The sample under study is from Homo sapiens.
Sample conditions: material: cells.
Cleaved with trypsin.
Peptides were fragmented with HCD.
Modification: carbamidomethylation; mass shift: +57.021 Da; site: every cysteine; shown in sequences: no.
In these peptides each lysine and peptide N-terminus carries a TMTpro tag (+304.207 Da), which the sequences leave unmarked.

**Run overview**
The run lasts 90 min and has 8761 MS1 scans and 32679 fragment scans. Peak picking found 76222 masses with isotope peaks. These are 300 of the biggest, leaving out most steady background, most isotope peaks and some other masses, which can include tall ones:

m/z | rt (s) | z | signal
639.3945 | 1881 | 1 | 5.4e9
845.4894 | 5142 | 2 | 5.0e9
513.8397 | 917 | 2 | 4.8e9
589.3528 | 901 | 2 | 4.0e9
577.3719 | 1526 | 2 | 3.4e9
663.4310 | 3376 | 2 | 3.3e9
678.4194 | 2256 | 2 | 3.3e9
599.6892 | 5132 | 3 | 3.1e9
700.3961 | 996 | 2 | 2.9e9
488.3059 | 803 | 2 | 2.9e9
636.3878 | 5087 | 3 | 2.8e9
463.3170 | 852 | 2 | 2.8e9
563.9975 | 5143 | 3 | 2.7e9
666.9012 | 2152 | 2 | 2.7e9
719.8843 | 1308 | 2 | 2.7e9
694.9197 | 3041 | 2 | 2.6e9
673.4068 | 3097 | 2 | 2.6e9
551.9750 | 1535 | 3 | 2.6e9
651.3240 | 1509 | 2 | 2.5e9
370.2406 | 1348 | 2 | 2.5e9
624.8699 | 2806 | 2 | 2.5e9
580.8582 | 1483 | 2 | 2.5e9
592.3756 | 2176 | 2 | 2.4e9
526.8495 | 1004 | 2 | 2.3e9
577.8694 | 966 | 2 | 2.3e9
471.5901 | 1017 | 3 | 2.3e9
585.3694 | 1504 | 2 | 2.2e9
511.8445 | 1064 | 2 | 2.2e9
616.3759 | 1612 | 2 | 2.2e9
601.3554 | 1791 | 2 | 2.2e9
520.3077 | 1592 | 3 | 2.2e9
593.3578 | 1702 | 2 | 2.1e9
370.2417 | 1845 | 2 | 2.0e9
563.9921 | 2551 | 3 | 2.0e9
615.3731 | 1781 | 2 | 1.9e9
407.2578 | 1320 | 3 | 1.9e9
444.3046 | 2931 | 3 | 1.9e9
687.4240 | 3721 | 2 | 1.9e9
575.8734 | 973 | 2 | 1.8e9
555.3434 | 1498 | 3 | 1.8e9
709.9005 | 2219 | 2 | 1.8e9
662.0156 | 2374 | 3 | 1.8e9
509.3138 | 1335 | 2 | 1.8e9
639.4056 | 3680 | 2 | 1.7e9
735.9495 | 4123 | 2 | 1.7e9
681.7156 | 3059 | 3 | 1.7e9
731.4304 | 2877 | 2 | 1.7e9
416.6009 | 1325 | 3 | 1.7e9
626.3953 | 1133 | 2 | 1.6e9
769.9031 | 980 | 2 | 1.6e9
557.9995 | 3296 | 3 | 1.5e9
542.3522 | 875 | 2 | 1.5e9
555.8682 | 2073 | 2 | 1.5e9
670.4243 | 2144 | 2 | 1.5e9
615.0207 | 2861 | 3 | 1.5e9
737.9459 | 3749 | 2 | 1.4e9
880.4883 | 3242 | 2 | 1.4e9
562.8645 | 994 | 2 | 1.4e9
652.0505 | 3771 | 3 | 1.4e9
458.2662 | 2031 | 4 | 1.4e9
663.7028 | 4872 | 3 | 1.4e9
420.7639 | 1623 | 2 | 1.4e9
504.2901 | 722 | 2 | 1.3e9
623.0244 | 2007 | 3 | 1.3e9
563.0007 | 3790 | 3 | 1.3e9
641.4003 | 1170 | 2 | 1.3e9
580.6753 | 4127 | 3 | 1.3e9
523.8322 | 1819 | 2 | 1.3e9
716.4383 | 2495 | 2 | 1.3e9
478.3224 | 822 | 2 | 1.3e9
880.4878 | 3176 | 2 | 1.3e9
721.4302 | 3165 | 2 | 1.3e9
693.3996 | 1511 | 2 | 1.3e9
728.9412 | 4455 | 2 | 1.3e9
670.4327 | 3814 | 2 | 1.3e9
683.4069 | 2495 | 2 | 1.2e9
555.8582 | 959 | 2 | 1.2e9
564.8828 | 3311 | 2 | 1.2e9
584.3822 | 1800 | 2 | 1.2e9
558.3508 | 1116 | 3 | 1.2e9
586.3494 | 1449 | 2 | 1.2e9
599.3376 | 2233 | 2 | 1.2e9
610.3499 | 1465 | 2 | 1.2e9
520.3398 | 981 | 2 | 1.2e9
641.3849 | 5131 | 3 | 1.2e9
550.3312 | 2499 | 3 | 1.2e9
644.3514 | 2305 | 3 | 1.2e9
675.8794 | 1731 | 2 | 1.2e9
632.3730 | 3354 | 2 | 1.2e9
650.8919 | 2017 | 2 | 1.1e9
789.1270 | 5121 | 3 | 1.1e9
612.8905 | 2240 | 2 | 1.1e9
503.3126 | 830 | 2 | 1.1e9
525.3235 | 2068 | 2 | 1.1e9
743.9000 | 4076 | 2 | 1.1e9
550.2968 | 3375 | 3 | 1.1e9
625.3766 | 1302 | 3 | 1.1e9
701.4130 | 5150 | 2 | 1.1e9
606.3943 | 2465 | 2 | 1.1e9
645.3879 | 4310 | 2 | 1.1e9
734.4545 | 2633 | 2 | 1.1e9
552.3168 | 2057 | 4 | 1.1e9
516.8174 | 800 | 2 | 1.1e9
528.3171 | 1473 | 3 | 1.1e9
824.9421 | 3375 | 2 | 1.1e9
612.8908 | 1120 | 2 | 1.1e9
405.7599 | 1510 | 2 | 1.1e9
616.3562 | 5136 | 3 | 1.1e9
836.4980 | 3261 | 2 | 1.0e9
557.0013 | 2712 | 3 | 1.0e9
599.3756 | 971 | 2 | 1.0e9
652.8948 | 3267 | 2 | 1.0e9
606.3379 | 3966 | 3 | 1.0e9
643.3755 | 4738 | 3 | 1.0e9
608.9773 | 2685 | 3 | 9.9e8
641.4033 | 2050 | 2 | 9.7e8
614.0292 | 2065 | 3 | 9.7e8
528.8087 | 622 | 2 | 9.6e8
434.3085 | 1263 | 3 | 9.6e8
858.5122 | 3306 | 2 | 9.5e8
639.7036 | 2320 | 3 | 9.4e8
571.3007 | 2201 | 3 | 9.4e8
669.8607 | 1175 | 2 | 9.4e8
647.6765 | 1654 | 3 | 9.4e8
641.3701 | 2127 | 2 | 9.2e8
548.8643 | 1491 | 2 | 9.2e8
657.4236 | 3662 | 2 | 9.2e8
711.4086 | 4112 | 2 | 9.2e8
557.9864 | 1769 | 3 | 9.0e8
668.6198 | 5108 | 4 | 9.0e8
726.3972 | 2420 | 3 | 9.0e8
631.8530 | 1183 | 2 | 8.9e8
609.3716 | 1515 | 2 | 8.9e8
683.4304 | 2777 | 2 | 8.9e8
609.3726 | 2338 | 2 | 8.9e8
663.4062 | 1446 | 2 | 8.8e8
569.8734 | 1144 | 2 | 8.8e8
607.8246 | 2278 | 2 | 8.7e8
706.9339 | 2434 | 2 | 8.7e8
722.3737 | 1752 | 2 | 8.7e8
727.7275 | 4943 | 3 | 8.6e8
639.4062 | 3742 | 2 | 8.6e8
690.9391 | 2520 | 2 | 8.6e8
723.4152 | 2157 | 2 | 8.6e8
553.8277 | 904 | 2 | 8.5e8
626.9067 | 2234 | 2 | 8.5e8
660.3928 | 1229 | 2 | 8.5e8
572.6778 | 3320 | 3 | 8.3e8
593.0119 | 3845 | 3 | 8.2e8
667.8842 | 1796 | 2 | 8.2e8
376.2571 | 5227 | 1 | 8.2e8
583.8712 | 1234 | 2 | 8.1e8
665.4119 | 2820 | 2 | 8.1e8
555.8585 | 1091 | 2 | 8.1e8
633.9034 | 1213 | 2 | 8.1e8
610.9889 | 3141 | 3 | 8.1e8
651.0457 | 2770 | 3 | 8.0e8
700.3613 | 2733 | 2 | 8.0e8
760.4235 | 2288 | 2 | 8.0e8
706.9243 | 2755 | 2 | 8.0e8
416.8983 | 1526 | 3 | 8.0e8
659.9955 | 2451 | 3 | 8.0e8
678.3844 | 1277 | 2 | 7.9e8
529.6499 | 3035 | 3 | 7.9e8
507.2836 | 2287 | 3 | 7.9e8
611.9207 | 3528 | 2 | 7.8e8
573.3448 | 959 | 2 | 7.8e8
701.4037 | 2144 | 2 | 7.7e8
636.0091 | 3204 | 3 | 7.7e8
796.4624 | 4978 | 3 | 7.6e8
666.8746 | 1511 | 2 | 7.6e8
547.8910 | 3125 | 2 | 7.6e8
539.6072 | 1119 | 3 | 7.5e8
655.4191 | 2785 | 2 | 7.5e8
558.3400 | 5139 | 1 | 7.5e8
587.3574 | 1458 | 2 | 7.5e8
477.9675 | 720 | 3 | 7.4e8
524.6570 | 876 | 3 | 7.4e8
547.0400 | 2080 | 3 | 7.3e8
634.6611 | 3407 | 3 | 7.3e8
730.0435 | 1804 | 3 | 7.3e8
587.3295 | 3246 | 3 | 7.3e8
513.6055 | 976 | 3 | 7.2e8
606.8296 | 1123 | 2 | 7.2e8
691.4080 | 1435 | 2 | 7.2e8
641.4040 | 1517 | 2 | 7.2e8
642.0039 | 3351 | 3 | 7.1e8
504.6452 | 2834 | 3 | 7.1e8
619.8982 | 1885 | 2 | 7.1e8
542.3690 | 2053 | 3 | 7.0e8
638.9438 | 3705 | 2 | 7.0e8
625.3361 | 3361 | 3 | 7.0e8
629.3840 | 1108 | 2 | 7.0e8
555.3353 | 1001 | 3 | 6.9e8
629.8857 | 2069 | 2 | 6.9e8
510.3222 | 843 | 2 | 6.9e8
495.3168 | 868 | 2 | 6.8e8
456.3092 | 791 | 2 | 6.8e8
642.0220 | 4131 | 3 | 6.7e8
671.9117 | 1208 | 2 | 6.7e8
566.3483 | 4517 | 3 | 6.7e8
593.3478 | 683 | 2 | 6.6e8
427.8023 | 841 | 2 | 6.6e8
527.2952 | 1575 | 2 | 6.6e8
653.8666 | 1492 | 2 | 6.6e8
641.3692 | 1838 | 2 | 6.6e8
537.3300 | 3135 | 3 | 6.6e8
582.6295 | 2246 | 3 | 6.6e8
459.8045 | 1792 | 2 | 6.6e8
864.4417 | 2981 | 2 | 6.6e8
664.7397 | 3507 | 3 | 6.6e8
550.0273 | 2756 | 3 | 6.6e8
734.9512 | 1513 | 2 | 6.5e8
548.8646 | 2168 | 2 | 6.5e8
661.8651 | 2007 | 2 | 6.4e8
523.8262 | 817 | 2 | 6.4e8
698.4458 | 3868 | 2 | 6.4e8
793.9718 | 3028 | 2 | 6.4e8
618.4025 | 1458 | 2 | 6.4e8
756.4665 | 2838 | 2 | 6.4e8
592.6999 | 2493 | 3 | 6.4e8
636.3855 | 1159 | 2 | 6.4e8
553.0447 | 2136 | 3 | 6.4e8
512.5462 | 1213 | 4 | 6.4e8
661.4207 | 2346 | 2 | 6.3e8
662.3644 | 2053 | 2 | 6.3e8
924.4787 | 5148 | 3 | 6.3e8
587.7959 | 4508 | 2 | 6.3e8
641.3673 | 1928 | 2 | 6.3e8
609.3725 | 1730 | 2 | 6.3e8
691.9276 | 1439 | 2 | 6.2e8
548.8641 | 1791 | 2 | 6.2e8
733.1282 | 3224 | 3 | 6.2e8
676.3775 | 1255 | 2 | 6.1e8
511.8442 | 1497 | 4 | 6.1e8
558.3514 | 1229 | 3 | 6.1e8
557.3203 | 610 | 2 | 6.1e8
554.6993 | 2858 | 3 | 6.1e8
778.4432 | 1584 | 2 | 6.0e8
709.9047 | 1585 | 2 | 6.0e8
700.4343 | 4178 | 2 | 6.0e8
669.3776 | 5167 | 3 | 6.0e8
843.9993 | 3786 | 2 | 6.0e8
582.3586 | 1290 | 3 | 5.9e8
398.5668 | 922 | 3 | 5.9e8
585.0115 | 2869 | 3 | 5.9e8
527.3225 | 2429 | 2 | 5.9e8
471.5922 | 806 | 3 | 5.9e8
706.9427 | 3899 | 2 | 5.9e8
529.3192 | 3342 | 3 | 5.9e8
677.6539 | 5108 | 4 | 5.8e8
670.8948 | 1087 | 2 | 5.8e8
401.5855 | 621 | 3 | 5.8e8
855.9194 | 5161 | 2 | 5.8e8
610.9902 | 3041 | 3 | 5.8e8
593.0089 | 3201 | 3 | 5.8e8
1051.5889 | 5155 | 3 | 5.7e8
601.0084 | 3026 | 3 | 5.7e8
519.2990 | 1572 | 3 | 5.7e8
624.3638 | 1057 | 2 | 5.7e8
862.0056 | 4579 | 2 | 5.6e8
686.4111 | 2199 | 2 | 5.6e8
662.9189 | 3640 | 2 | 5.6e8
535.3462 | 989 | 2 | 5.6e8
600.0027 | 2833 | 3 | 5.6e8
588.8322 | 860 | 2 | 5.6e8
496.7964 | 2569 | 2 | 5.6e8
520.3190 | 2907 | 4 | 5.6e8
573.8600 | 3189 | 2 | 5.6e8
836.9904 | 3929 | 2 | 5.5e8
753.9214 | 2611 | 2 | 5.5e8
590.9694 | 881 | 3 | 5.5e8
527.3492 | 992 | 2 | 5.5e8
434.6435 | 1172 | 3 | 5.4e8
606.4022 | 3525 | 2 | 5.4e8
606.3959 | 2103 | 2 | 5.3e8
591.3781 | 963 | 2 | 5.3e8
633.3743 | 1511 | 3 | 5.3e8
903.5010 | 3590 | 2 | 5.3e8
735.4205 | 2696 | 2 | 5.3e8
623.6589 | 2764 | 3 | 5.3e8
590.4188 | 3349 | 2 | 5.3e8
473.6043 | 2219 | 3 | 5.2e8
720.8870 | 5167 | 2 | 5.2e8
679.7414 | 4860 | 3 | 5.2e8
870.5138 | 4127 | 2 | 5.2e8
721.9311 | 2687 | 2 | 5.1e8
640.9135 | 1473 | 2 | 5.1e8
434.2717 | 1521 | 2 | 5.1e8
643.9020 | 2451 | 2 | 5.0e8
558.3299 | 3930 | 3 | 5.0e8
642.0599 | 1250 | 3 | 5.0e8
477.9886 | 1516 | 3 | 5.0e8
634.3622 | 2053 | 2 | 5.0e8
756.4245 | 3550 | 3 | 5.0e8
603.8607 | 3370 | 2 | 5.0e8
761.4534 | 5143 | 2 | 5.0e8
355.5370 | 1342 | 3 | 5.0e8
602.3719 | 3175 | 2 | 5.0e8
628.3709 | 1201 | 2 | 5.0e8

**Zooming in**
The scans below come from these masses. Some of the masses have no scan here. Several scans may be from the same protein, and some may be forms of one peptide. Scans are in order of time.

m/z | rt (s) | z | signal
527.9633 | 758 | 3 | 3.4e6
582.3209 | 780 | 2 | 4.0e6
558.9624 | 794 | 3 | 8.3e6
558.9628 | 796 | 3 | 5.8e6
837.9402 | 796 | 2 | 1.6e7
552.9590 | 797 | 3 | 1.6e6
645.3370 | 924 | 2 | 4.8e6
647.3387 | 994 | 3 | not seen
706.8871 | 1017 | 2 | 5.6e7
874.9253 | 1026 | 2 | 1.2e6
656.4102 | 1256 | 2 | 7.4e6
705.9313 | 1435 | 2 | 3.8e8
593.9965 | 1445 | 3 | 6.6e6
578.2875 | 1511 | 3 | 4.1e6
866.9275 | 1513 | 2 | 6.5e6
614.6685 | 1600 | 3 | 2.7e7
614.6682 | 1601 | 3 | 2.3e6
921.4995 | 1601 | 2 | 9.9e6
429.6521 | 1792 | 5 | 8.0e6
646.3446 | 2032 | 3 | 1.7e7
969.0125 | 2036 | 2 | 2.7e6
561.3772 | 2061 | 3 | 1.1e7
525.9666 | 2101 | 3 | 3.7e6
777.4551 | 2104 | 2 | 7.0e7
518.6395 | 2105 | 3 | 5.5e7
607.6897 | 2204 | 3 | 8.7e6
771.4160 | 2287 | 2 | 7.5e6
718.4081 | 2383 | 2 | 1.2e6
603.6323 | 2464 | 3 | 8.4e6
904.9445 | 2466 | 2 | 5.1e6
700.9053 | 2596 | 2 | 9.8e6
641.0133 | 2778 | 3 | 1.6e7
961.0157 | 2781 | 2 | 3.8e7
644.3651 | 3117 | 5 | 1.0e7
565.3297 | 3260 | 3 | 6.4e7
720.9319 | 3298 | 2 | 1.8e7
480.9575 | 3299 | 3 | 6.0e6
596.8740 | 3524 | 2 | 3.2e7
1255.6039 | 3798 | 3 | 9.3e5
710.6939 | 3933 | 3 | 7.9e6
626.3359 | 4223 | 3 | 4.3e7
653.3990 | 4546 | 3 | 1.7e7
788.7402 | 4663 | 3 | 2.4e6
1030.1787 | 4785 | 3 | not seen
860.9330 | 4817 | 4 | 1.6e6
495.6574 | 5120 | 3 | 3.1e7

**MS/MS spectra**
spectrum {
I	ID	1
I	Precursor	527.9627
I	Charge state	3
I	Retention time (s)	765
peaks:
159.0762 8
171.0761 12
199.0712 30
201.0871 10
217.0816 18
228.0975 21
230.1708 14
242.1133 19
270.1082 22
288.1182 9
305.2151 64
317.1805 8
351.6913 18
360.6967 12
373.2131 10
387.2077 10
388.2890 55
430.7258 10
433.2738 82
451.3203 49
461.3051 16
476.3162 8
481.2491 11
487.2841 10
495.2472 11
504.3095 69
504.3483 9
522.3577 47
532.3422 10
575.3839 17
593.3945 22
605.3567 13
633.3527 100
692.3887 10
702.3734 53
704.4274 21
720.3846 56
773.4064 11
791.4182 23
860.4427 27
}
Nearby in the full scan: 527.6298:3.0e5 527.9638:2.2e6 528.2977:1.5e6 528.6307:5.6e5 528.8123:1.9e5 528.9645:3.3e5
Shortlist:
#1 QAESAS(-18.01)EAAK: more likely than not
#2 QAESASE(-18.01)AAK: less likely
Fragment assignments under the best match:
  633.35 b3
  433.27 b1
  504.31 b2
  305.22 tag ion
  720.38 b4
  702.37 b4-H2O
  451.32 y1
  522.36 y2
  199.07 S(-18.01)E internal
  860.44 b6
  791.42 b5
  593.39 y3
  270.11 AS(-18.01)E internal
  228.10 SAS(-18.01) internal
  704.43 y4-H2O
  217.08 ES internal
  575.38 y3-H2O
  605.36 a3
  171.08 S(-18.01)E-CO internal
  773.41 b5-H2O
  487.28 b2-NH3
  201.09 AE internal
  692.39 a4
  504.35 y2-H2O
  288.12 AES internal
  317.18 y7+++
  159.08 SA internal
  476.32 a2

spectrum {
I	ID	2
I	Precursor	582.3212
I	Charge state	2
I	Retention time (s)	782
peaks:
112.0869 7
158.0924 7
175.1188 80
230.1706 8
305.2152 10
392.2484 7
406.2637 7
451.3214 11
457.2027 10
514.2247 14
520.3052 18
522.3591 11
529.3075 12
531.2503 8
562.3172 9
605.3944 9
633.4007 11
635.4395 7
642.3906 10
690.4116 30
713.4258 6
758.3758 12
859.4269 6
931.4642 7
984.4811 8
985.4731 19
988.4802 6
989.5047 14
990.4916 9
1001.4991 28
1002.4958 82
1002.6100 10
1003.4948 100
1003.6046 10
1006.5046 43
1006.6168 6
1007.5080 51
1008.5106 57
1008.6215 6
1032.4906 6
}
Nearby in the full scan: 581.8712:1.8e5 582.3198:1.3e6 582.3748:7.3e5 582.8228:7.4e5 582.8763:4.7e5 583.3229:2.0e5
Shortlist:
#1 TGGLGPSDR: almost certain
Fragment assignments:
  175.12 y1
  690.41 b5
  520.31 b3
  514.22 y5-NH3
  989.50 b8
  758.38 y8
  633.40 b4
  457.20 y4-NH3
  305.22 tag ion
  605.39 a4
  531.25 y5
  406.26 b1
  112.09 immonium R-NH3
  158.09 y1-NH3

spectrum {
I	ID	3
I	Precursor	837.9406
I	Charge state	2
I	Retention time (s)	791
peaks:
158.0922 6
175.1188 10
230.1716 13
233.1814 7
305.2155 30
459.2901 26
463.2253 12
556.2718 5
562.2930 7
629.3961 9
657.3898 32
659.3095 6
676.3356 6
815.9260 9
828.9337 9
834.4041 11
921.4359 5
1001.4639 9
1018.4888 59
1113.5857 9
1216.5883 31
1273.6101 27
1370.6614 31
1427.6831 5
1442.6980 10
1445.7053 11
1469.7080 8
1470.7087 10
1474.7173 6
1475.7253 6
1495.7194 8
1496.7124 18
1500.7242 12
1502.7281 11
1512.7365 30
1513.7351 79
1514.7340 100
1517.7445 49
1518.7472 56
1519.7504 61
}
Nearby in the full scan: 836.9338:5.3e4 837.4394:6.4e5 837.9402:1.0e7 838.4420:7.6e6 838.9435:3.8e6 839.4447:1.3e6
Shortlist:
#1 PGPTPSGTNVGSSGR: almost certain
Fragment assignments:
  1018.49 y11
  657.39 b4
  1216.59 y13
  305.22 tag ion
  1273.61 y14
  459.29 b2
  463.23 y5
  834.40 y9
  175.12 y1
  1113.59 b9
  629.40 a4
  1001.46 y11-NH3
  828.93 p-H2O++
  562.29 y6
  659.31 y7-NH3
  158.09 y1-NH3
  676.34 y7
  556.27 PSGTNV internal
  921.44 y10

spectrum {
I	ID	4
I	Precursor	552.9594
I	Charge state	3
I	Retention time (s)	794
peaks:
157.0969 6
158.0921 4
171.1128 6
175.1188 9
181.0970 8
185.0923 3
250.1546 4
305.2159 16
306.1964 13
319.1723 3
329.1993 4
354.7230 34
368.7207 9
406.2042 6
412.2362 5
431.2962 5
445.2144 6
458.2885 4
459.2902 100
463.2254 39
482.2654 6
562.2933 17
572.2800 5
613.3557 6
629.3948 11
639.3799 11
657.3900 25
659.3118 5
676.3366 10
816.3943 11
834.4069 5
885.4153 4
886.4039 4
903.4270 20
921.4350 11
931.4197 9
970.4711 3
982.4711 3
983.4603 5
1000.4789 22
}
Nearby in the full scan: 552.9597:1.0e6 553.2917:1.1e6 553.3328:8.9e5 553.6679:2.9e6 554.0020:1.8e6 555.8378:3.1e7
Compared with scan 3, the neutral mass is about 18.01 Da lighter. Recurring here: scan 3's b2, b4, y1, y5, y6, y7 and y9. Moved by the same mass: scan 3's y10 to 903.43, y11 to 1000.48.
Shortlist:
#1 PGPTPS(-18.01)GTNVGSSGR: highly likely
Fragment assignments:
  459.29 b2
  463.23 y5
  657.39 b4
  1000.48 y11
  903.43 y10
  562.29 y6
  305.22 tag ion
  629.39 a4
  639.38 b4-H2O
  816.39 y9-H2O
  676.34 y7
  175.12 y1
  445.21 y5-H2O
  406.20 y4
  157.10 VG internal
  834.41 y9
  431.30 a2
  983.46 y11-NH3
  659.31 y7-NH3
  885.42 y10-H2O
  158.09 y1-NH3
  886.40 y10-NH3
  982.47 y11-H2O
  319.17 y3

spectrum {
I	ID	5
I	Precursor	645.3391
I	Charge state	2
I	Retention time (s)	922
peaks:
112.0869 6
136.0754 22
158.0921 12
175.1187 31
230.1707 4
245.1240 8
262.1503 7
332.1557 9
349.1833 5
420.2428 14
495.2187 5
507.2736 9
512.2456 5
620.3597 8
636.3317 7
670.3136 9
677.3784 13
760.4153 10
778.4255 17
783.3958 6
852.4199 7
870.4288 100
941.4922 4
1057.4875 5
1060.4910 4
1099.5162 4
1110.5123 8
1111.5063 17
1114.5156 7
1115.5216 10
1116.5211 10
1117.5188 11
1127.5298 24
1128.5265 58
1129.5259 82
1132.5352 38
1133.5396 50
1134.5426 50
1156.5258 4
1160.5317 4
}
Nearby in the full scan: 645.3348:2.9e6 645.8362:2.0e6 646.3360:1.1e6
Shortlist:
#1 DSLGTYSSR: almost certain
Fragment assignments:
  870.43 y8
  175.12 y1
  136.08 immonium Y
  778.43 b5
  420.24 b1
  677.38 b4
  158.09 y1-NH3
  760.42 b5-H2O
  670.31 y6
  507.27 b2
  332.16 y3-NH3
  620.36 b3
  245.12 y2-NH3
  852.42 y8-H2O
  636.33 p-H2O++
  262.15 y2
  783.40 y7
  112.09 immonium R-NH3
  495.22 y4-NH3
  349.18 y3
  512.25 y4
  941.49 b6

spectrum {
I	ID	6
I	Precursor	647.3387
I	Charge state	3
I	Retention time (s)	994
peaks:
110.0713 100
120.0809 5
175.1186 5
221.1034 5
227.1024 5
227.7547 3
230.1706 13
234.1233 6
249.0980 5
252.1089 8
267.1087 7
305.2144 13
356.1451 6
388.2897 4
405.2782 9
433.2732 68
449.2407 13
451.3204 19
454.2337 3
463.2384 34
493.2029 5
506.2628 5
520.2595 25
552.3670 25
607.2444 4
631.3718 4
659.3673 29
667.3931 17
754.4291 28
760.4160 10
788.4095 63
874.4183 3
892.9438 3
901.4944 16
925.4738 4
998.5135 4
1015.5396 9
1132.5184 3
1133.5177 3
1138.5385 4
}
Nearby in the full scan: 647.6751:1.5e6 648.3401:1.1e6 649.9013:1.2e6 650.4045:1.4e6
Shortlist:
#1 QPEEHNFSDTK: almost certain
Fragment assignments:
  110.07 immonium H
  433.27 b1
  788.41 b4
  463.24 b5++
  659.37 b3
  754.43 y4
  552.37 y2
  520.26 b6++
  451.32 y1
  667.39 y3
  901.49 y5
  305.21 tag ion
  760.42 a4
  1015.54 y6
  405.28 a1
  252.11 HN internal
  267.11 EH internal
  356.15 PEE internal
  120.08 immonium F
  227.10 PE internal
  249.10 EH-H2O internal
  493.20 PEEH internal
  607.24 PEEHN internal
  631.37 a3
  925.47 b5
  998.51 y6-NH3
  454.23 b5-H2O++

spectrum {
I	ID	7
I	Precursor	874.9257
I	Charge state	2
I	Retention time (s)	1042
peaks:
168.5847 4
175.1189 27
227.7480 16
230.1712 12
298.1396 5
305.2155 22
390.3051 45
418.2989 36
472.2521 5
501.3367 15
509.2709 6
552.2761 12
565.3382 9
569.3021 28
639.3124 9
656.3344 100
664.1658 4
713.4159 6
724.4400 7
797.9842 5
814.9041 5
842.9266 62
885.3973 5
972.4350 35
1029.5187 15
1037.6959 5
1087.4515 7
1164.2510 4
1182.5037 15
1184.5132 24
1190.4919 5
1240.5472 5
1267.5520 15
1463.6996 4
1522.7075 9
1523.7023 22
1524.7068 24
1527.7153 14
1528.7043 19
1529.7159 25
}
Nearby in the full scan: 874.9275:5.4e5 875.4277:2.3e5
Shortlist:
#1 IM(+15.99)PDSNDSPPAER: almost certain
Fragment assignments:
  656.33 y6
  842.93 p-CH4SO++
  390.31 a1
  418.30 b1
  972.44 y9
  569.30 y5
  175.12 y1
  1184.51 y11
  305.22 tag ion
  501.34 b2-CH4SO
  1267.55 y12-CH4SO
  1029.52 b7-CH4SO
  552.28 y5-NH3
  639.31 y6-NH3
  565.34 b2
  1087.45 y10
  713.42 b4-CH4SO
  298.14 PAE internal
  885.40 y8
  472.25 y4

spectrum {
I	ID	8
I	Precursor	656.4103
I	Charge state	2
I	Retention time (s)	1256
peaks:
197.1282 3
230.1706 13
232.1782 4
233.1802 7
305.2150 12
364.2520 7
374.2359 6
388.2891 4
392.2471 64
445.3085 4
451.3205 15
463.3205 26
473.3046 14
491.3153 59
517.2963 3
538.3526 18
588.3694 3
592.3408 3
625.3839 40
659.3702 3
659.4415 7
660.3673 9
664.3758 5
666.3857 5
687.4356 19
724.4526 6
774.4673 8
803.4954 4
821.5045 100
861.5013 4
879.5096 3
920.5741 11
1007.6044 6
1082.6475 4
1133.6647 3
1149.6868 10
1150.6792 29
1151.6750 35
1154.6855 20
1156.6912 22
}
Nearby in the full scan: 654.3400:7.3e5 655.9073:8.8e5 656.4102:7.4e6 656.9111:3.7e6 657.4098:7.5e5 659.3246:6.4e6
Shortlist:
#1 SVPVSSK: almost certain
Fragment assignments:
  821.50 y5
  392.25 b1
  491.32 b2
  625.38 y3
  463.32 a2
  687.44 b4
  538.35 y2
  451.32 y1
  473.30 b2-H2O
  305.22 tag ion
  920.57 y6
  774.47 b5
  659.44 a4
  364.25 a1
  724.45 y4
  861.50 b6
  803.50 y5-H2O
  588.37 b3
  197.13 VP internal

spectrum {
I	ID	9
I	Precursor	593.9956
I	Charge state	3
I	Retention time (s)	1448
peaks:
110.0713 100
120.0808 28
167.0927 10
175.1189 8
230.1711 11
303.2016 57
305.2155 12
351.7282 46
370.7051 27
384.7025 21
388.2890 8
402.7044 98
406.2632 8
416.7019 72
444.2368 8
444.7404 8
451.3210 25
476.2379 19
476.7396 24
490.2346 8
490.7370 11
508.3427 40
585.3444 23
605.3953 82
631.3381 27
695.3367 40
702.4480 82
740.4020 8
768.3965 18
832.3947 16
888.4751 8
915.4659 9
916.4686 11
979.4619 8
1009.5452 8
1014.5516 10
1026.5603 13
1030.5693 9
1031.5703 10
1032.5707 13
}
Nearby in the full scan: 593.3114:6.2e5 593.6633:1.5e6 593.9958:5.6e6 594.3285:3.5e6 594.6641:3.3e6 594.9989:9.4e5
Shortlist:
#1 M(+15.99)EGGHFVPPGK: almost certain
Fragment assignments:
  110.07 immonium H
  702.45 y4
  605.40 y3
  416.70 b5++
  303.20 y3++
  351.73 y4++
  508.34 y2
  695.34 b4
  120.08 immonium F
  631.34 b4-CH4SO
  451.32 y1
  768.40 b5-CH4SO
  832.39 b5
  305.22 tag ion
  916.47 b6-CH4SO 13C
  915.47 b6-CH4SO
  490.23 b6++
  979.46 b6

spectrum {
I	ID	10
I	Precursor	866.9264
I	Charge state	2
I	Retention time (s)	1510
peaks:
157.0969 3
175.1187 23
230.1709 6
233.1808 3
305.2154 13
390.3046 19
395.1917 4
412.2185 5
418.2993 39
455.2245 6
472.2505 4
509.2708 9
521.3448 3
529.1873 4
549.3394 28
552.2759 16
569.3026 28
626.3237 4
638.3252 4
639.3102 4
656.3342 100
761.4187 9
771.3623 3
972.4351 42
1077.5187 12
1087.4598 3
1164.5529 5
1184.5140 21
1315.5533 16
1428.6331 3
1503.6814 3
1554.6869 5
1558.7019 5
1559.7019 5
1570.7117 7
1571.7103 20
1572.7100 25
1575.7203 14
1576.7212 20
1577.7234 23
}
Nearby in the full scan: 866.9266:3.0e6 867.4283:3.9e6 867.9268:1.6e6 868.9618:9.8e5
Compared with scan 7, the neutral mass is about 16.00 Da lighter. Shared peaks include scan 7's b1, y1, y4, y5, y6, y9, y10 and y11. Moved by the same mass: that scan's b2 to 549.34.
Shortlist:
#1 IMPDSNDSPPAER: almost certain
Fragment assignments:
  656.33 y6
  972.44 y9
  418.30 b1
  569.30 y5
  549.34 b2
  175.12 y1
  1184.51 y11
  390.30 a1
  1315.55 y12
  552.28 y5-NH3
  305.22 tag ion
  1077.52 b7
  761.42 b4
  455.22 y4-NH3
  1164.55 b8
  638.33 y6-H2O
  472.25 y4
  529.19 PDSND internal
  639.31 y6-NH3
  395.19 PPAE internal
  1087.46 y10
  771.36 y7
  521.34 a2

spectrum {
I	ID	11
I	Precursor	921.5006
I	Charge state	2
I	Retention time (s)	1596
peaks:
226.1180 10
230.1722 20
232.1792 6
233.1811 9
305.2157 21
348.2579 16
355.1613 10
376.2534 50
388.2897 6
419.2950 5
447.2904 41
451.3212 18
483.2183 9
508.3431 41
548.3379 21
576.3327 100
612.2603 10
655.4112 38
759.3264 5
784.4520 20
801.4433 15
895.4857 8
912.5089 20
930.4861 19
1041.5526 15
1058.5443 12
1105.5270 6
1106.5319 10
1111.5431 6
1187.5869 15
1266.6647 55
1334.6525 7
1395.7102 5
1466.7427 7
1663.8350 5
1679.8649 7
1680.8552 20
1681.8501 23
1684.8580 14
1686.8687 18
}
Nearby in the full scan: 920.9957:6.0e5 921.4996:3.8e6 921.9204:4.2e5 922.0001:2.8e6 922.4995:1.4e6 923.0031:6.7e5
Shortlist:
#1 AAEPQEQEFGK: almost certain
Fragment assignments:
  576.33 b3
  1266.66 y8
  376.25 b1
  447.29 b2
  508.34 y2
  655.41 y3
  305.22 tag ion
  548.34 a3
  784.45 y4
  912.51 y5
  930.49 b6
  451.32 y1
  348.26 a1
  1187.59 b8
  1041.55 y6
  801.44 b5
  1058.54 b7
  612.26 PQEQE internal
  226.12 PQ internal
  355.16 EPQ internal
  483.22 PQEQ internal
  895.49 y5-NH3
  1334.65 b9
  1466.74 y10
  1395.71 y9
  419.30 a2
  759.33 PQEQEF internal

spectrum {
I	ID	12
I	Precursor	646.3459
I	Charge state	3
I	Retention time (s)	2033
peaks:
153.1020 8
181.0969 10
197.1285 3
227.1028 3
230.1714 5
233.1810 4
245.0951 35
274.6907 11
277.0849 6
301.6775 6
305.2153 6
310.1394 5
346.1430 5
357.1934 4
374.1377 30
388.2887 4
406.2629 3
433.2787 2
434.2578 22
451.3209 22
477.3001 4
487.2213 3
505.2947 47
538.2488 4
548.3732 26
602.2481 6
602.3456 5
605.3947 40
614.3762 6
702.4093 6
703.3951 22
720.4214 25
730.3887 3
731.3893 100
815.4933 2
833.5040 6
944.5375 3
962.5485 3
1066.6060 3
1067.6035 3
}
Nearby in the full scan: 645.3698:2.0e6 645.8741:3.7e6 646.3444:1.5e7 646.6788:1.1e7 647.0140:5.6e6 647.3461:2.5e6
Shortlist:
#1 EAPEPM(+15.99)ELDGPK: almost certain
Fragment assignments:
  731.39 b4
  505.29 b2
  605.39 y3
  245.10 PM(+15.99) internal
  374.14 EPM(+15.99) internal
  548.37 y2
  720.42 y4
  703.40 y4-NH3
  451.32 y1
  434.26 b1
  274.69 y2++
  305.22 tag ion
  277.08 M(+15.99)E internal
  602.25 PM(+15.99)ELD internal
  702.41 y4-H2O
  833.50 y5
  602.35 b3
  477.30 a2
  962.55 y6
  406.26 a1
  944.54 y6-H2O
  227.10 PE internal
  487.22 PM(+15.99)EL internal
  815.49 y5-H2O

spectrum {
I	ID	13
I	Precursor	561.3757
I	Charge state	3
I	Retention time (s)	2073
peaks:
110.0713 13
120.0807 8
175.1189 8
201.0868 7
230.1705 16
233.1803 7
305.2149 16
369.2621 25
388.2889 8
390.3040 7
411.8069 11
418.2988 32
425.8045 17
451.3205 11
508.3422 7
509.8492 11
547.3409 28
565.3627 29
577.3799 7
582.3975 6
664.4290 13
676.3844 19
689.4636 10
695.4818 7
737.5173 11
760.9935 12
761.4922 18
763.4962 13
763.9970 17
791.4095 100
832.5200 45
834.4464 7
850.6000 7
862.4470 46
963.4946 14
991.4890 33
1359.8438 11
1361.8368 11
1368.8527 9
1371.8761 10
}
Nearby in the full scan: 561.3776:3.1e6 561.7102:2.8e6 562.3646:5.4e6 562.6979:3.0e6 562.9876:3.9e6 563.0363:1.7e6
Shortlist:
#1 KIPAVGGK: almost certain
Fragment assignments:
  832.52 y6
  565.36 y3
  369.26 b1++
  425.80 b2++
  305.21 tag ion
  664.43 y4
  509.85 b4++
  737.52 b1
  451.32 y1
  850.60 b2
  508.34 y2

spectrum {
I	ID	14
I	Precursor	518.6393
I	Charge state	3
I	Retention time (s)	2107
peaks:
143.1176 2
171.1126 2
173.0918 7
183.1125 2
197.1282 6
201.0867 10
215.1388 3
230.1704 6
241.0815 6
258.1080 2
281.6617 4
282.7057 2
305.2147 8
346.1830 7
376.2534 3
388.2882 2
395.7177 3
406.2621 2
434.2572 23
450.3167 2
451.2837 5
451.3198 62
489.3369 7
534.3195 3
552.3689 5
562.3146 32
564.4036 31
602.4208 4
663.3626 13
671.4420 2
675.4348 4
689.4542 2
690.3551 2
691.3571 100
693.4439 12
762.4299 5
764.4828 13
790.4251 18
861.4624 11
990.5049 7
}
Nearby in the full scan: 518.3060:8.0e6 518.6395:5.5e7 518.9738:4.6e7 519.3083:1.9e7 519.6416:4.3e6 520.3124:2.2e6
Shortlist:
#1 EQEVAELK: almost certain
Fragment assignments:
  691.36 b3
  451.32 y1
  562.31 b2
  564.40 y2
  434.26 b1
  790.43 b4
  764.48 y4
  663.36 a3
  693.44 y3
  861.46 b5
  201.09 AE internal
  305.21 tag ion
  173.09 AE-CO internal
  990.50 b6
  762.43 a4
  675.43 y3-H2O
  534.32 a2
  171.11 VA internal
  406.26 a1
  258.11 QE internal
  282.71 y2++
  143.12 VA-CO internal

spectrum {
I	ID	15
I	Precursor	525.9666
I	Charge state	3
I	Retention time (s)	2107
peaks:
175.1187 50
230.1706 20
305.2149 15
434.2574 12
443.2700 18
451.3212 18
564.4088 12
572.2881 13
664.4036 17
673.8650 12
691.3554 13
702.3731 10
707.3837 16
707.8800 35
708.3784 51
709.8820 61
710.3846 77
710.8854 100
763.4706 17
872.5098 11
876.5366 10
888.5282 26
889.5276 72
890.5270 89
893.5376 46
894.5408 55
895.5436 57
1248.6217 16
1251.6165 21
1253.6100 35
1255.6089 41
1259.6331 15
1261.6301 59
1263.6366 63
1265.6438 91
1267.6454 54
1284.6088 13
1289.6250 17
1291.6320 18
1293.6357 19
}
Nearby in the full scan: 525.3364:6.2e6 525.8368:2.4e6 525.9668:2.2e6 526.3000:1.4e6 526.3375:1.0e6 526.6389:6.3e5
Shortlist:
#1 EQEVAELK and a sodium ion in place of a proton (+21.982 Da), position not fixed by the fragments: less likely
Fragment assignments:
  443.27 y5++
  451.32 y1
  305.21 tag ion
  691.36 b3
  434.26 b1
  564.41 y2

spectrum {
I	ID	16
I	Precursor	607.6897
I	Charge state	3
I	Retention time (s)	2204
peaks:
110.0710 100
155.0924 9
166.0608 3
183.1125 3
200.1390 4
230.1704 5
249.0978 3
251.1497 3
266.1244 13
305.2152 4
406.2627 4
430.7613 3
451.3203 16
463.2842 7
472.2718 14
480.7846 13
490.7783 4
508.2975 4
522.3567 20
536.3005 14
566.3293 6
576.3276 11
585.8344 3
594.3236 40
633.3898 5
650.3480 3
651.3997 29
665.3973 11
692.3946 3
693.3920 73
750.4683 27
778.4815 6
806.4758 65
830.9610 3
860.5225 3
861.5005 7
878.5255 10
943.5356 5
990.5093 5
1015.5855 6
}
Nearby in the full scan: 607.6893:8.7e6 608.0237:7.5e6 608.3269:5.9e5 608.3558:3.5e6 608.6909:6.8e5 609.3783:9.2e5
Shortlist:
#1 TGMVIHQVEAK: almost certain
Fragment assignments:
  110.07 immonium H
  693.39 b4
  806.48 b5
  594.32 b3
  651.40 y3
  750.47 y4
  522.36 y2
  451.32 y1
  536.30 b7++
  472.27 b6++
  266.12 HQ internal
  665.40 a4
  878.53 y5
  861.50 y5-NH3
  463.28 b2
  778.48 a5
  1015.59 y6
  566.33 a3
  943.54 b6
  633.39 y3-H2O
  305.22 tag ion
  406.26 b1
  508.30 y6++
  251.15 IH internal
  430.76 y5-H2O++
  585.83 b8++
  860.52 y5-H2O

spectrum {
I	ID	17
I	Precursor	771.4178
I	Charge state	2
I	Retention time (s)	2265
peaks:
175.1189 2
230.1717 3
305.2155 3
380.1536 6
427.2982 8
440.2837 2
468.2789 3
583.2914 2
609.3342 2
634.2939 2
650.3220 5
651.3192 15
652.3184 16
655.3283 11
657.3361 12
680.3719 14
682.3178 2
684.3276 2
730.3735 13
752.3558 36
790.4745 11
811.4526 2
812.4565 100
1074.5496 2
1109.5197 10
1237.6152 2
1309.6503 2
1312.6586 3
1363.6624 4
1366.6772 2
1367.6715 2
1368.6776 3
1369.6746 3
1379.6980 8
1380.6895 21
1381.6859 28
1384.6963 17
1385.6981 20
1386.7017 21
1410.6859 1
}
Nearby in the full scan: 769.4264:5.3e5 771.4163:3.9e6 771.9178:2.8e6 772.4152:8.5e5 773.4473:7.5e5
Shortlist: unidentified

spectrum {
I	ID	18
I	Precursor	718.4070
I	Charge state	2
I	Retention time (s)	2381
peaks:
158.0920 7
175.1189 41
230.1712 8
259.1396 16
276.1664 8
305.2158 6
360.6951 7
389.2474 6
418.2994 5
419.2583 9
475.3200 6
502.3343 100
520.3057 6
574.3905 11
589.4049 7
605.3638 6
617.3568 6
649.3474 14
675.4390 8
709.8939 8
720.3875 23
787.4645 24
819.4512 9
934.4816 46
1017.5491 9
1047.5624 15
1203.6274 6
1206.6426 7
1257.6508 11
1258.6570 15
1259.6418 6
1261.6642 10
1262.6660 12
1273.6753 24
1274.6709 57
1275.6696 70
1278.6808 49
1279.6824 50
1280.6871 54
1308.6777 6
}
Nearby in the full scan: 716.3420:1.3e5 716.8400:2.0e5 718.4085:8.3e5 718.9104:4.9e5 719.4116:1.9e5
Shortlist:
#1 NTEAVDLITR: almost certain
Fragment assignments:
  502.33 y4
  934.48 b6
  175.12 y1
  787.46 y7
  720.39 b4
  259.14 y2-NH3
  1047.56 b7
  649.35 b3
  419.26 b1
  1017.55 y9
  819.45 b5
  709.89 p-NH3++
  276.17 y2
  158.09 y1-NH3
  389.25 y3
  617.36 y5
  520.31 b2
  305.22 tag ion

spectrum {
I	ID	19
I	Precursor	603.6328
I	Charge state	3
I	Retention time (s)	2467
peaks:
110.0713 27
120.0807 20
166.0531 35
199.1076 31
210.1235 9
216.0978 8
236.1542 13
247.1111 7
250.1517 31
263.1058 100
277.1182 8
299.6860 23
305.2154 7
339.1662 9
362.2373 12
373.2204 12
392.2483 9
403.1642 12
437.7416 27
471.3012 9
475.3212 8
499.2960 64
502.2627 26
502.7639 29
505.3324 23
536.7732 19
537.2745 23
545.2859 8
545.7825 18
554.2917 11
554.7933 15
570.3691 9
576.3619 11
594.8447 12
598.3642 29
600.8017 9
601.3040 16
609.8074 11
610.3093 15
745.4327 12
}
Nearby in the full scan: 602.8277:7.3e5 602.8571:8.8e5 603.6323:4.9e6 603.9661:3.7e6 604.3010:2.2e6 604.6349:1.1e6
Shortlist:
#1 GHVFEESQVAGTPM(+15.99): almost certain
Fragment assignments:
  263.11 y2
  499.30 b2
  166.05 y1
  199.11 y2-CH4SO
  250.15 b2++
  598.36 b3
  502.76 b6++ 13C
  437.74 b5++
  110.07 immonium H
  502.26 b6++
  537.27 b7-H2O++ 13C
  299.69 b3++
  120.08 immonium F
  536.77 b7-H2O++
  545.78 b7++
  610.31 b8++ 13C
  362.24 b1
  373.22 b4++
  403.16 y4-H2O
  745.43 b4
  609.81 b8++
  471.30 a2
  570.37 a3
  600.80 b8-H2O++
  277.12 FE internal
  216.10 SQ internal
  305.22 tag ion

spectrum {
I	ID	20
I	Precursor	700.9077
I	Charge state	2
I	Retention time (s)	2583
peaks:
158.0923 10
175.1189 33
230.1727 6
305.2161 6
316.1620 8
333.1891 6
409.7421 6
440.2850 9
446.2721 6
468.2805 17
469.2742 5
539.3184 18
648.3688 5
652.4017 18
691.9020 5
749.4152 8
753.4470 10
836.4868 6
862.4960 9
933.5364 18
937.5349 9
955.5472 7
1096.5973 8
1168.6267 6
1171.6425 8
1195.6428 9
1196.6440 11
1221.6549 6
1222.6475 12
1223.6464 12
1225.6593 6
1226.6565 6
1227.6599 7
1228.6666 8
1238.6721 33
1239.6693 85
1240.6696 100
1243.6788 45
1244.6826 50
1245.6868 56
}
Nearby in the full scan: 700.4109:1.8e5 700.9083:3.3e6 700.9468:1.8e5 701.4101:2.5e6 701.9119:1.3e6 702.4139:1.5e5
Shortlist:
#1 YALTTTLSAR: almost certain
Fragment assignments:
  175.12 y1
  933.54 y9
  539.32 b2
  652.40 b3
  468.28 b1
  753.45 b4
  158.09 y1-NH3
  937.53 b6-H2O
  440.29 a1
  862.50 y8
  749.42 y7
  316.16 y3-NH3
  955.55 b6
  446.27 y4
  333.19 y3
  305.22 tag ion
  836.49 b5-H2O
  648.37 y6
  691.90 p-H2O++

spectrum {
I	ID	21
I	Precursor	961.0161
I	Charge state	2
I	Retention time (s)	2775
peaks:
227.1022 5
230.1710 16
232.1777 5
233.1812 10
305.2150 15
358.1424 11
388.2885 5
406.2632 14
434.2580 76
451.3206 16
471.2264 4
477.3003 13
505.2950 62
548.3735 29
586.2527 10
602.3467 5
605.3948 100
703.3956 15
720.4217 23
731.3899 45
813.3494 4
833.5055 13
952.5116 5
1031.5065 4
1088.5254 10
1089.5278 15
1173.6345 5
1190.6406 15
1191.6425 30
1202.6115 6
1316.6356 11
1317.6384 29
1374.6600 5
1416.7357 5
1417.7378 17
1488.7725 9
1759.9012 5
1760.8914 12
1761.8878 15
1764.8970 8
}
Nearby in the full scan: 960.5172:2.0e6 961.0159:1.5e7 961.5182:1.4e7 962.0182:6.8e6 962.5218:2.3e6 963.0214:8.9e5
Against scan 12, this peptide measures about 16.00 Da lighter. The peaks in common include scan 12's b2, b3, b4, y1, y2, y3, y4 and y5.
Shortlist:
#1 EAPEPMELDGPK: almost certain
Fragment assignments:
  605.39 y3
  434.26 b1
  505.30 b2
  731.39 b4
  548.37 y2
  720.42 y4
  451.32 y1
  703.40 y4-NH3
  1190.64 y8
  305.22 tag ion
  406.26 a1
  833.51 y5
  477.30 a2
  1316.64 b9
  358.14 EPM internal
  1088.53 b7
  586.25 PMELD internal
  227.10 PE internal
  952.51 p-NH3++
  1416.74 y10
  602.35 b3
  471.23 PMEL internal

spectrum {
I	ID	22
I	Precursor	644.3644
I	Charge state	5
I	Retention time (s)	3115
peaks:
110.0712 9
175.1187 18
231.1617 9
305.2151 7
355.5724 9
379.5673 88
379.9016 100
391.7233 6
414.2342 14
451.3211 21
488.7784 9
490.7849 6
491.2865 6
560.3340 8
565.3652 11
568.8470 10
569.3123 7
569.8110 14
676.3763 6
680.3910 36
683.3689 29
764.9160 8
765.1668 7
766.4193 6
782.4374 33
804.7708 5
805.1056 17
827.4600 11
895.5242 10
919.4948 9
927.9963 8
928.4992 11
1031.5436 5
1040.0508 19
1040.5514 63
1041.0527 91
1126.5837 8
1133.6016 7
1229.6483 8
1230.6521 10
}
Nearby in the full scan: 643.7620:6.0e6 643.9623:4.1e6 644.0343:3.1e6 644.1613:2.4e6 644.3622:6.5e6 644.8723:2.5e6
Shortlist:
#1 RPLPRPDPQGGSPGLRPPISPFSETVR selected as M+3: about even
Fragment assignments:
  379.90 b7+++ 13C
  1041.05 y20++ 13C2
  379.57 b7+++
  1040.55 y20++ 13C
  1040.05 y20++
  175.12 y1
  568.85 b7++
  1230.65 y11 13C
  231.16 b1++
  560.33 b7-NH3++
  1229.65 y11
  305.22 tag ion
  676.38 PLPRPD internal
  1031.54 y20-NH3++

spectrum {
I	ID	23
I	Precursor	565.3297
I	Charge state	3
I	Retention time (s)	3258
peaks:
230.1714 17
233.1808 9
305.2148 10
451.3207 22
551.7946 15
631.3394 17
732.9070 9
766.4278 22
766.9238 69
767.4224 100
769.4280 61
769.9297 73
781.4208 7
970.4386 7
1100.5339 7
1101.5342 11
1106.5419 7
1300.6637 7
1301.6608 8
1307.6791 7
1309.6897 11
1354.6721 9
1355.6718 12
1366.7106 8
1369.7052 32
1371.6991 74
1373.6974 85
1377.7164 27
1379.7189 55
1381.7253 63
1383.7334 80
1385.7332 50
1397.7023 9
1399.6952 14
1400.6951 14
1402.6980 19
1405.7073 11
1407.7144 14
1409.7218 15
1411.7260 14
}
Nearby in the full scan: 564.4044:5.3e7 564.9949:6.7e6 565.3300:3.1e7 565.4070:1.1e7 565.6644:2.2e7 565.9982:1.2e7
Shortlist: no confident match

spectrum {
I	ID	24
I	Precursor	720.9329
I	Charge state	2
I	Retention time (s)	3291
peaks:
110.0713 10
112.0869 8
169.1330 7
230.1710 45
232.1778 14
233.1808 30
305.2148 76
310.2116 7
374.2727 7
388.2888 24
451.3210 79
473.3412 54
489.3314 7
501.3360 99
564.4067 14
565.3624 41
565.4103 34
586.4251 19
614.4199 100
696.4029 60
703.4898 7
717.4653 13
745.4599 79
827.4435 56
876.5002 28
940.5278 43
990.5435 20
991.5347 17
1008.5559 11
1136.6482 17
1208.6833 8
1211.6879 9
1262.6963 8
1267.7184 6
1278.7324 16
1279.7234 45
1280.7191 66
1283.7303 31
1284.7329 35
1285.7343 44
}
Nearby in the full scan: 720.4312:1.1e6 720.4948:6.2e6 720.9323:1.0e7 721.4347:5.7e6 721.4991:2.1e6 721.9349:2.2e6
Shortlist:
#1 PVLMMNK: almost certain
Fragment assignments:
  614.42 b3
  501.34 b2
  745.46 b4
  451.32 y1
  305.21 tag ion
  696.40 y3
  827.44 y4
  473.34 a2
  940.53 y5
  565.36 y2
  876.50 b5
  990.54 b6
  586.43 a3
  717.47 a4
  374.27 a1

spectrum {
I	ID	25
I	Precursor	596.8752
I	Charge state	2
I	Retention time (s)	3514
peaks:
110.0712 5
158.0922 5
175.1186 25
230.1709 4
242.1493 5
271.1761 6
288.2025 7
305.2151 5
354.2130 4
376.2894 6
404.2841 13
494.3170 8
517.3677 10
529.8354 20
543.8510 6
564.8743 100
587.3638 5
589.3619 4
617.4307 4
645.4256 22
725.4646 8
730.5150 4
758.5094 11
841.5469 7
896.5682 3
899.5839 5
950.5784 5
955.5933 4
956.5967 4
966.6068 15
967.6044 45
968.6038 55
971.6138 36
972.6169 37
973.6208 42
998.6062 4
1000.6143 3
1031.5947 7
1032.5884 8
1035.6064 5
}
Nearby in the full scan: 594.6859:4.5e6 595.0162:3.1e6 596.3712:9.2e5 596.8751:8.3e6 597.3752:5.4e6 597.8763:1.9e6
Shortlist:
#1 VLQLM(+15.99)LR: almost certain
Fragment assignments:
  564.87 p-CH4SO++
  175.12 y1
  645.43 b3
  404.28 b1
  758.51 b4
  517.37 b2
  725.46 y6-CH4SO
  841.55 b5-CH4SO
  288.20 y2
  376.29 a1
  271.18 y2-NH3
  158.09 y1-NH3
  305.22 tag ion
  730.52 a4
  617.43 a3
  1000.61 b6-H2O

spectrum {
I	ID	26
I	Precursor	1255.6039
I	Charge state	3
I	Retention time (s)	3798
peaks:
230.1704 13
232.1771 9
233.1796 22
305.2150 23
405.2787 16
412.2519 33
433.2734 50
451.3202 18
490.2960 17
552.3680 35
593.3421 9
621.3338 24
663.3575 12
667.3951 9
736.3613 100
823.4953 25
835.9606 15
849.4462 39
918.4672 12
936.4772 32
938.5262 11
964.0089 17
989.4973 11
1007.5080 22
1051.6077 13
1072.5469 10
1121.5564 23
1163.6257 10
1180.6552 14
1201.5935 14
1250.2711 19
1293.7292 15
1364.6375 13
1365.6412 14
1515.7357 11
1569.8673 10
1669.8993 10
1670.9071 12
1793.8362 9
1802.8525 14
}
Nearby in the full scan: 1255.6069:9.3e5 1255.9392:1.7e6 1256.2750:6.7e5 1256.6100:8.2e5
Shortlist:
#1 QGMDLSANQDEETDQETFQLEIDRDTK: almost certain
Fragment assignments:
  736.36 b4
  433.27 b1
  849.45 b5
  552.37 y2
  412.25 y4++
  936.48 b6
  823.50 y4
  621.33 b3
  1121.56 b8
  305.22 tag ion
  1007.51 b7
  451.32 y1
  490.30 b2
  964.01 y13++
  405.28 a1
  1293.73 y8
  1180.66 y7
  1365.64 b10 13C
  1364.64 b10
  1051.61 y6
  1670.91 y11 13C
  918.47 b6-H2O
  989.50 b7-H2O
  938.53 y5
  1163.63 y7-NH3
  1669.90 y11
  593.34 a3
  667.40 y3

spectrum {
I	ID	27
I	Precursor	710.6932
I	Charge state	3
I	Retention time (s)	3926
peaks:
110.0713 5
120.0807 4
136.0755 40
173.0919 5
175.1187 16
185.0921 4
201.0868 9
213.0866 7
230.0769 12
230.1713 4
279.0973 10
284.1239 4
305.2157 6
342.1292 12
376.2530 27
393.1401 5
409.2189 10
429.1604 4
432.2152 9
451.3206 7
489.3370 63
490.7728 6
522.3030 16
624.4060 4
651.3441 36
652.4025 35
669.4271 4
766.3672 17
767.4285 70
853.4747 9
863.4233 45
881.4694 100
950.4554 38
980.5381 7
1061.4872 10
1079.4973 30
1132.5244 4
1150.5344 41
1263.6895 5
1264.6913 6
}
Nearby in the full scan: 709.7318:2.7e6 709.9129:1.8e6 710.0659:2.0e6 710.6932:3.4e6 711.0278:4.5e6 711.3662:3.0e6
Shortlist:
#1 ALYDNVAESPDELSFR: almost certain
Fragment assignments:
  881.47 b5
  767.43 b4
  489.34 b2
  863.42 y7
  1150.53 y10
  136.08 immonium Y
  950.46 y8
  651.34 y5
  652.40 b3
  1079.50 y9
  376.25 b1
  766.37 y6
  175.12 y1
  522.30 y4
  230.08 DN internal
  342.13 PDE internal
  1061.49 y9-H2O
  409.22 y3
  279.10 YD internal
  432.22 y7++
  853.47 a5
  201.09 AE internal
  213.09 PD internal
  980.54 b6
  305.22 tag ion
  393.14 YDN internal
  173.09 AE-CO internal
  624.41 a3
  120.08 immonium F
  429.16 ESPD internal
  1132.52 y10-H2O
  185.09 SP internal

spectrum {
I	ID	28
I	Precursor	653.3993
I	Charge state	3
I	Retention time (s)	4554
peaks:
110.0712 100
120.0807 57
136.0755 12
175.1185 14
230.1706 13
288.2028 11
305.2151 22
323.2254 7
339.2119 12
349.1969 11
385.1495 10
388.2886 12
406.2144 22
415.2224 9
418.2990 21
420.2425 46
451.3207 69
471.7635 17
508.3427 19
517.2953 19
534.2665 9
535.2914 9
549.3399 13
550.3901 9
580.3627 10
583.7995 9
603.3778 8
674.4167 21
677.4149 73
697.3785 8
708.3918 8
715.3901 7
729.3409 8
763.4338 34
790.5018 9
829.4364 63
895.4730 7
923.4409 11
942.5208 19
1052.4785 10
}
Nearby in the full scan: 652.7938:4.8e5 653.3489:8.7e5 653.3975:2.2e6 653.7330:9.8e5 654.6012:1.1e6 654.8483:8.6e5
Shortlist:
#1 DPPTNIIIIPEK: almost certain
Fragment assignments:
  677.41 y3
  451.32 y1
  829.44 b5
  420.24 b1
  305.22 tag ion
  517.30 b2
  942.52 b6
  339.21 y3++
  580.36 y2
  790.50 y4
  697.38 b4-H2O
  715.39 b4

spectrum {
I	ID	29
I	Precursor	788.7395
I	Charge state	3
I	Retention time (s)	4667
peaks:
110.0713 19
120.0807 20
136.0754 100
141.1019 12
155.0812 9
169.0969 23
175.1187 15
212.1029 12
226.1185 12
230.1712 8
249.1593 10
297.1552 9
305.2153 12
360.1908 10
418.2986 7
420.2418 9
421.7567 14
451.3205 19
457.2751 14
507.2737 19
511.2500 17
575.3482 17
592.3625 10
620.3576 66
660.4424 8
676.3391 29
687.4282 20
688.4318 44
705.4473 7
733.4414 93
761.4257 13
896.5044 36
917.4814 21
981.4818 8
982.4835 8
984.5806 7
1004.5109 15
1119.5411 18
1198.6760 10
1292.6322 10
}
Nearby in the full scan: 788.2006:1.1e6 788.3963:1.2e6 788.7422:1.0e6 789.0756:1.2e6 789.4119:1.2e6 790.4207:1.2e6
Shortlist:
#1 DSIIYLTADSPNVM(+15.99)TTFR: highly likely
Fragment assignments:
  136.08 immonium Y
  733.44 b4
  620.36 b3
  896.50 b5
  917.48 y8-CH4SO
  120.08 immonium F
  507.27 b2
  1119.54 y10-CH4SO
  1004.51 y9-CH4SO
  175.12 y1
  305.22 tag ion
  212.10 PN internal
  592.36 a3
  420.24 b1
  982.48 y8 13C
  981.48 y8
  705.45 a4

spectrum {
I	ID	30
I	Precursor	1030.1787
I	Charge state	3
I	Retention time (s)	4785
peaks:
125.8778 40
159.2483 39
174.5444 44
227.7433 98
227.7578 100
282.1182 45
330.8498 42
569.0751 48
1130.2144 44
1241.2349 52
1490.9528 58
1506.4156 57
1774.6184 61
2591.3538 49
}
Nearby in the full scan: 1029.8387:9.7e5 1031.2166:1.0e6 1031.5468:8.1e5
Shortlist: not identified

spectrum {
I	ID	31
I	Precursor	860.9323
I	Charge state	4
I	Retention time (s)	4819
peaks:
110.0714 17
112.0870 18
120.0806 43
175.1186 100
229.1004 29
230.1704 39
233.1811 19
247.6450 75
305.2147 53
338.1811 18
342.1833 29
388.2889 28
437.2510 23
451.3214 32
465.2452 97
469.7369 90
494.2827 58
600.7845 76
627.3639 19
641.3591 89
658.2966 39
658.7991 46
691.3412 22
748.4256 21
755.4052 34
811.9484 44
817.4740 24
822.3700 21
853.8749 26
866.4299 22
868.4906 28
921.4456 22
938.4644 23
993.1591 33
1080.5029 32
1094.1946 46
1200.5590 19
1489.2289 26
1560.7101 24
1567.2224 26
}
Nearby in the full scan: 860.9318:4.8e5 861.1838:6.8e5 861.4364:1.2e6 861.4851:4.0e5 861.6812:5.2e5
Shortlist:
#1 CPEGTKPMLIFAGDDFDVTEDYRR: highly likely
Fragment assignments:
  175.12 y1
  465.25 b1
  469.74 y7++
  641.36 b6++
  600.78 y9++
  247.65 y3++
  494.28 y3
  305.21 tag ion
  658.80 y10++ 13C
  811.95 b9++
  120.08 immonium F
  658.30 y10++
  755.41 b8++
  1080.50 y18++
  342.18 PML internal
  229.10 PM internal
  868.49 b10++
  817.47 PEGTK internal
  938.46 y7
  437.25 a1
  921.45 y7-NH3
  691.34 b3
  822.37 y6-NH3
  1200.56 y9
  112.09 immonium R-NH3

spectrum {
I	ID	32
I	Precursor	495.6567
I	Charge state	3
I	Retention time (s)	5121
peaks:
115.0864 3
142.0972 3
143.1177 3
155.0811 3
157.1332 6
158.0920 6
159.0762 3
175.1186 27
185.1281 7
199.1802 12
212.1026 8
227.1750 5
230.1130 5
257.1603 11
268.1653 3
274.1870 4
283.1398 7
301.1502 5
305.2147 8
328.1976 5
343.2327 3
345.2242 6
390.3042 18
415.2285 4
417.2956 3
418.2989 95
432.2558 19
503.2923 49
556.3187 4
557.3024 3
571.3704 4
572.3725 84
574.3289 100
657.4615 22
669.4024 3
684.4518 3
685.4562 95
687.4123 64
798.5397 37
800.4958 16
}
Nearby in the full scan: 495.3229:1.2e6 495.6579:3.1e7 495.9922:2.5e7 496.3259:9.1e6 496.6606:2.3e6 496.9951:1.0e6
Shortlist:
#1 IPGIIIAASAVR: almost certain
Fragment assignments:
  574.33 y6
  685.46 b4
  418.30 b1
  572.37 b3
  687.41 y7
  503.29 y5
  798.54 b5
  175.12 y1
  657.46 a4
  432.26 y4
  390.30 a1
  800.50 y8
  199.18 II-CO internal
  257.16 y2-NH3
  212.10 AAS-H2O internal
  305.21 tag ion
  185.13 IA internal
  157.13 IA-CO internal
  158.09 y1-NH3
  345.22 y3
  301.15 AASA internal
  230.11 AAS internal
  227.18 II internal
  328.20 y3-NH3
  415.23 y4-NH3
  556.32 y6-H2O
  274.19 y2
  155.08 PG internal
  159.08 AS internal
  268.17 PGI internal
  557.30 y6-NH3
  669.40 y7-H2O

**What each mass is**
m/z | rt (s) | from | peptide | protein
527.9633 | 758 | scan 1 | QAESAS(-18.01)EAAK (site uncertain) | BCAP31
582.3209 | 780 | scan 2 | TGGLGPSDR | BCAR1
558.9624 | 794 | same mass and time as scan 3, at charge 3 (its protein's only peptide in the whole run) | PGPTPSGTNVGSSGR | SEC61B (rests on one peptide)
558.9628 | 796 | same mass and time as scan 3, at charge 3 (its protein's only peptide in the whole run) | PGPTPSGTNVGSSGR | SEC61B (rests on one peptide)
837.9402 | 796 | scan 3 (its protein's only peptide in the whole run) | PGPTPSGTNVGSSGR | SEC61B (rests on one peptide)
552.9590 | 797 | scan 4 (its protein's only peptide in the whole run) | PGPTPS(-18.01)GTNVGSSGR | SEC61B (rests on one peptide)
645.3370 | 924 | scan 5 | DSLGTYSSR | TNKS1BP1
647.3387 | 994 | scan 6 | QPEEHNFSDTK | RADX
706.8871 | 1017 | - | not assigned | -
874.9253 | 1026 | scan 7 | IM(+15.99)PDSNDSPPAER | SPIN1
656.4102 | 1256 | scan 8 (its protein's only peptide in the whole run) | SVPVSSK | CENPC (rests on one peptide)
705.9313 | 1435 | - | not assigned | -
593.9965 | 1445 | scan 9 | M(+15.99)EGGHFVPPGK | TNKS1BP1
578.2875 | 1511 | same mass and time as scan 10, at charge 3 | IMPDSNDSPPAER | SPIN1
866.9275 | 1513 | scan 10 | IMPDSNDSPPAER | SPIN1
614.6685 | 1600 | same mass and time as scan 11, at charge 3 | AAEPQEQEFGK | TNKS1BP1
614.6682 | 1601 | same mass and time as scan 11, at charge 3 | AAEPQEQEFGK | TNKS1BP1
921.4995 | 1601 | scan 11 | AAEPQEQEFGK | TNKS1BP1
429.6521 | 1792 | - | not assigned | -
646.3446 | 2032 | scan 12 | EAPEPM(+15.99)ELDGPK | STAT1
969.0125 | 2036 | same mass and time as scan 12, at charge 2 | EAPEPM(+15.99)ELDGPK | STAT1
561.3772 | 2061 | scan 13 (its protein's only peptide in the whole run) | KIPAVGGK | ARID2 (rests on one peptide)
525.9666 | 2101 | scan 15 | EQEVAELK, carrying a sodium ion in place of a proton (+21.982 Da) at an undetermined site (only a guess) | MYH10 (or a close relative), if the peptide is right
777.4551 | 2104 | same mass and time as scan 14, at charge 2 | EQEVAELK | MYH10 (or a close relative)
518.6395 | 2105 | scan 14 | EQEVAELK | MYH10 (or a close relative)
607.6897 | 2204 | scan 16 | TGMVIHQVEAK | SPIN1 (or a close relative)
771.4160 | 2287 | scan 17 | not assigned | -
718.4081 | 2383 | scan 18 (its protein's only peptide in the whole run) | NTEAVDLITR | MRPL27 (rests on one peptide)
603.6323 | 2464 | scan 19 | GHVFEESQVAGTPM(+15.99) | EEF2
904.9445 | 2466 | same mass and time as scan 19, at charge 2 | GHVFEESQVAGTPM(+15.99) | EEF2
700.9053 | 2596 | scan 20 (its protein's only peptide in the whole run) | YALTTTLSAR | MYG1 (rests on one peptide)
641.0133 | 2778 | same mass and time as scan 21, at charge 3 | EAPEPMELDGPK | STAT1
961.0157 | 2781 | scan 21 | EAPEPMELDGPK | STAT1
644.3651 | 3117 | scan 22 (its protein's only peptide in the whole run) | RPLPRPDPQGGSPGLRPPISPFSETVR selected as M+3 (uncertain) | CBX6, if the peptide is right (rests on one peptide)
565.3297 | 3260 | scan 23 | not assigned | -
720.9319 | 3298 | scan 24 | PVLMMNK | EEF2
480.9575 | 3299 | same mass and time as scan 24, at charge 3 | PVLMMNK | EEF2
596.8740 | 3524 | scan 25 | VLQLM(+15.99)LR | MCM5
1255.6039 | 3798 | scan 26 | QGMDLSANQDEETDQETFQLEIDRDTK | FSCN1
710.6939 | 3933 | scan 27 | ALYDNVAESPDELSFR | BCAR1
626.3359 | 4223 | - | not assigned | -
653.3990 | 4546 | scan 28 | DPPTNIIIIPEK | RADX
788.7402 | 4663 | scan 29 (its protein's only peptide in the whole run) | DSIIYLTADSPNVM(+15.99)TTFR | TRMT10C (rests on one peptide)
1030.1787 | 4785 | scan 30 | not assigned | -
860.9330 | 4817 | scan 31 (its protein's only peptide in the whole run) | CPEGTKPMLIFAGDDFDVTEDYRR | RPF2 (rests on one peptide)
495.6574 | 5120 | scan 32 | IPGIIIAASAVR | MCM5

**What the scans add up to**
- Scans 2 and 27: 2 peptides of Breast cancer anti-estrogen resistance protein 1 (BCAR1, P56945). These scans cover residues 10-25 and 733-741 of its 870 residues.
- Scans 5, 9 and 11: 3 peptides of 182 kDa tankyrase-1-binding protein (TNKS1BP1, Q9C0C2). These scans cover residues 871-879, 944-954 and 1143-1153 of its 1729 residues.
- Scans 6 and 28: 2 peptides of RPA-related protein RADX (RADX, Q6NSI4). These scans cover residues 207-217 and 334-345 of its 855 residues.
- Scans 7, 10 and 16: 2 peptides of Spindlin-1 (SPIN1, Q9Y657). These scans cover residues 192-204 and 229-239 of its 262 residues. 1 of the peptides could also come from a close relative.
- Scans 19 and 24: 2 peptides of Elongation factor 2 (EEF2, P13639). These scans cover residues 153-159 and 768-781 of its 858 residues.
- Scans 25 and 32: 2 peptides of DNA replication licensing factor MCM5 (MCM5, P33992). These scans cover residues 151-162 and 711-717 of its 734 residues.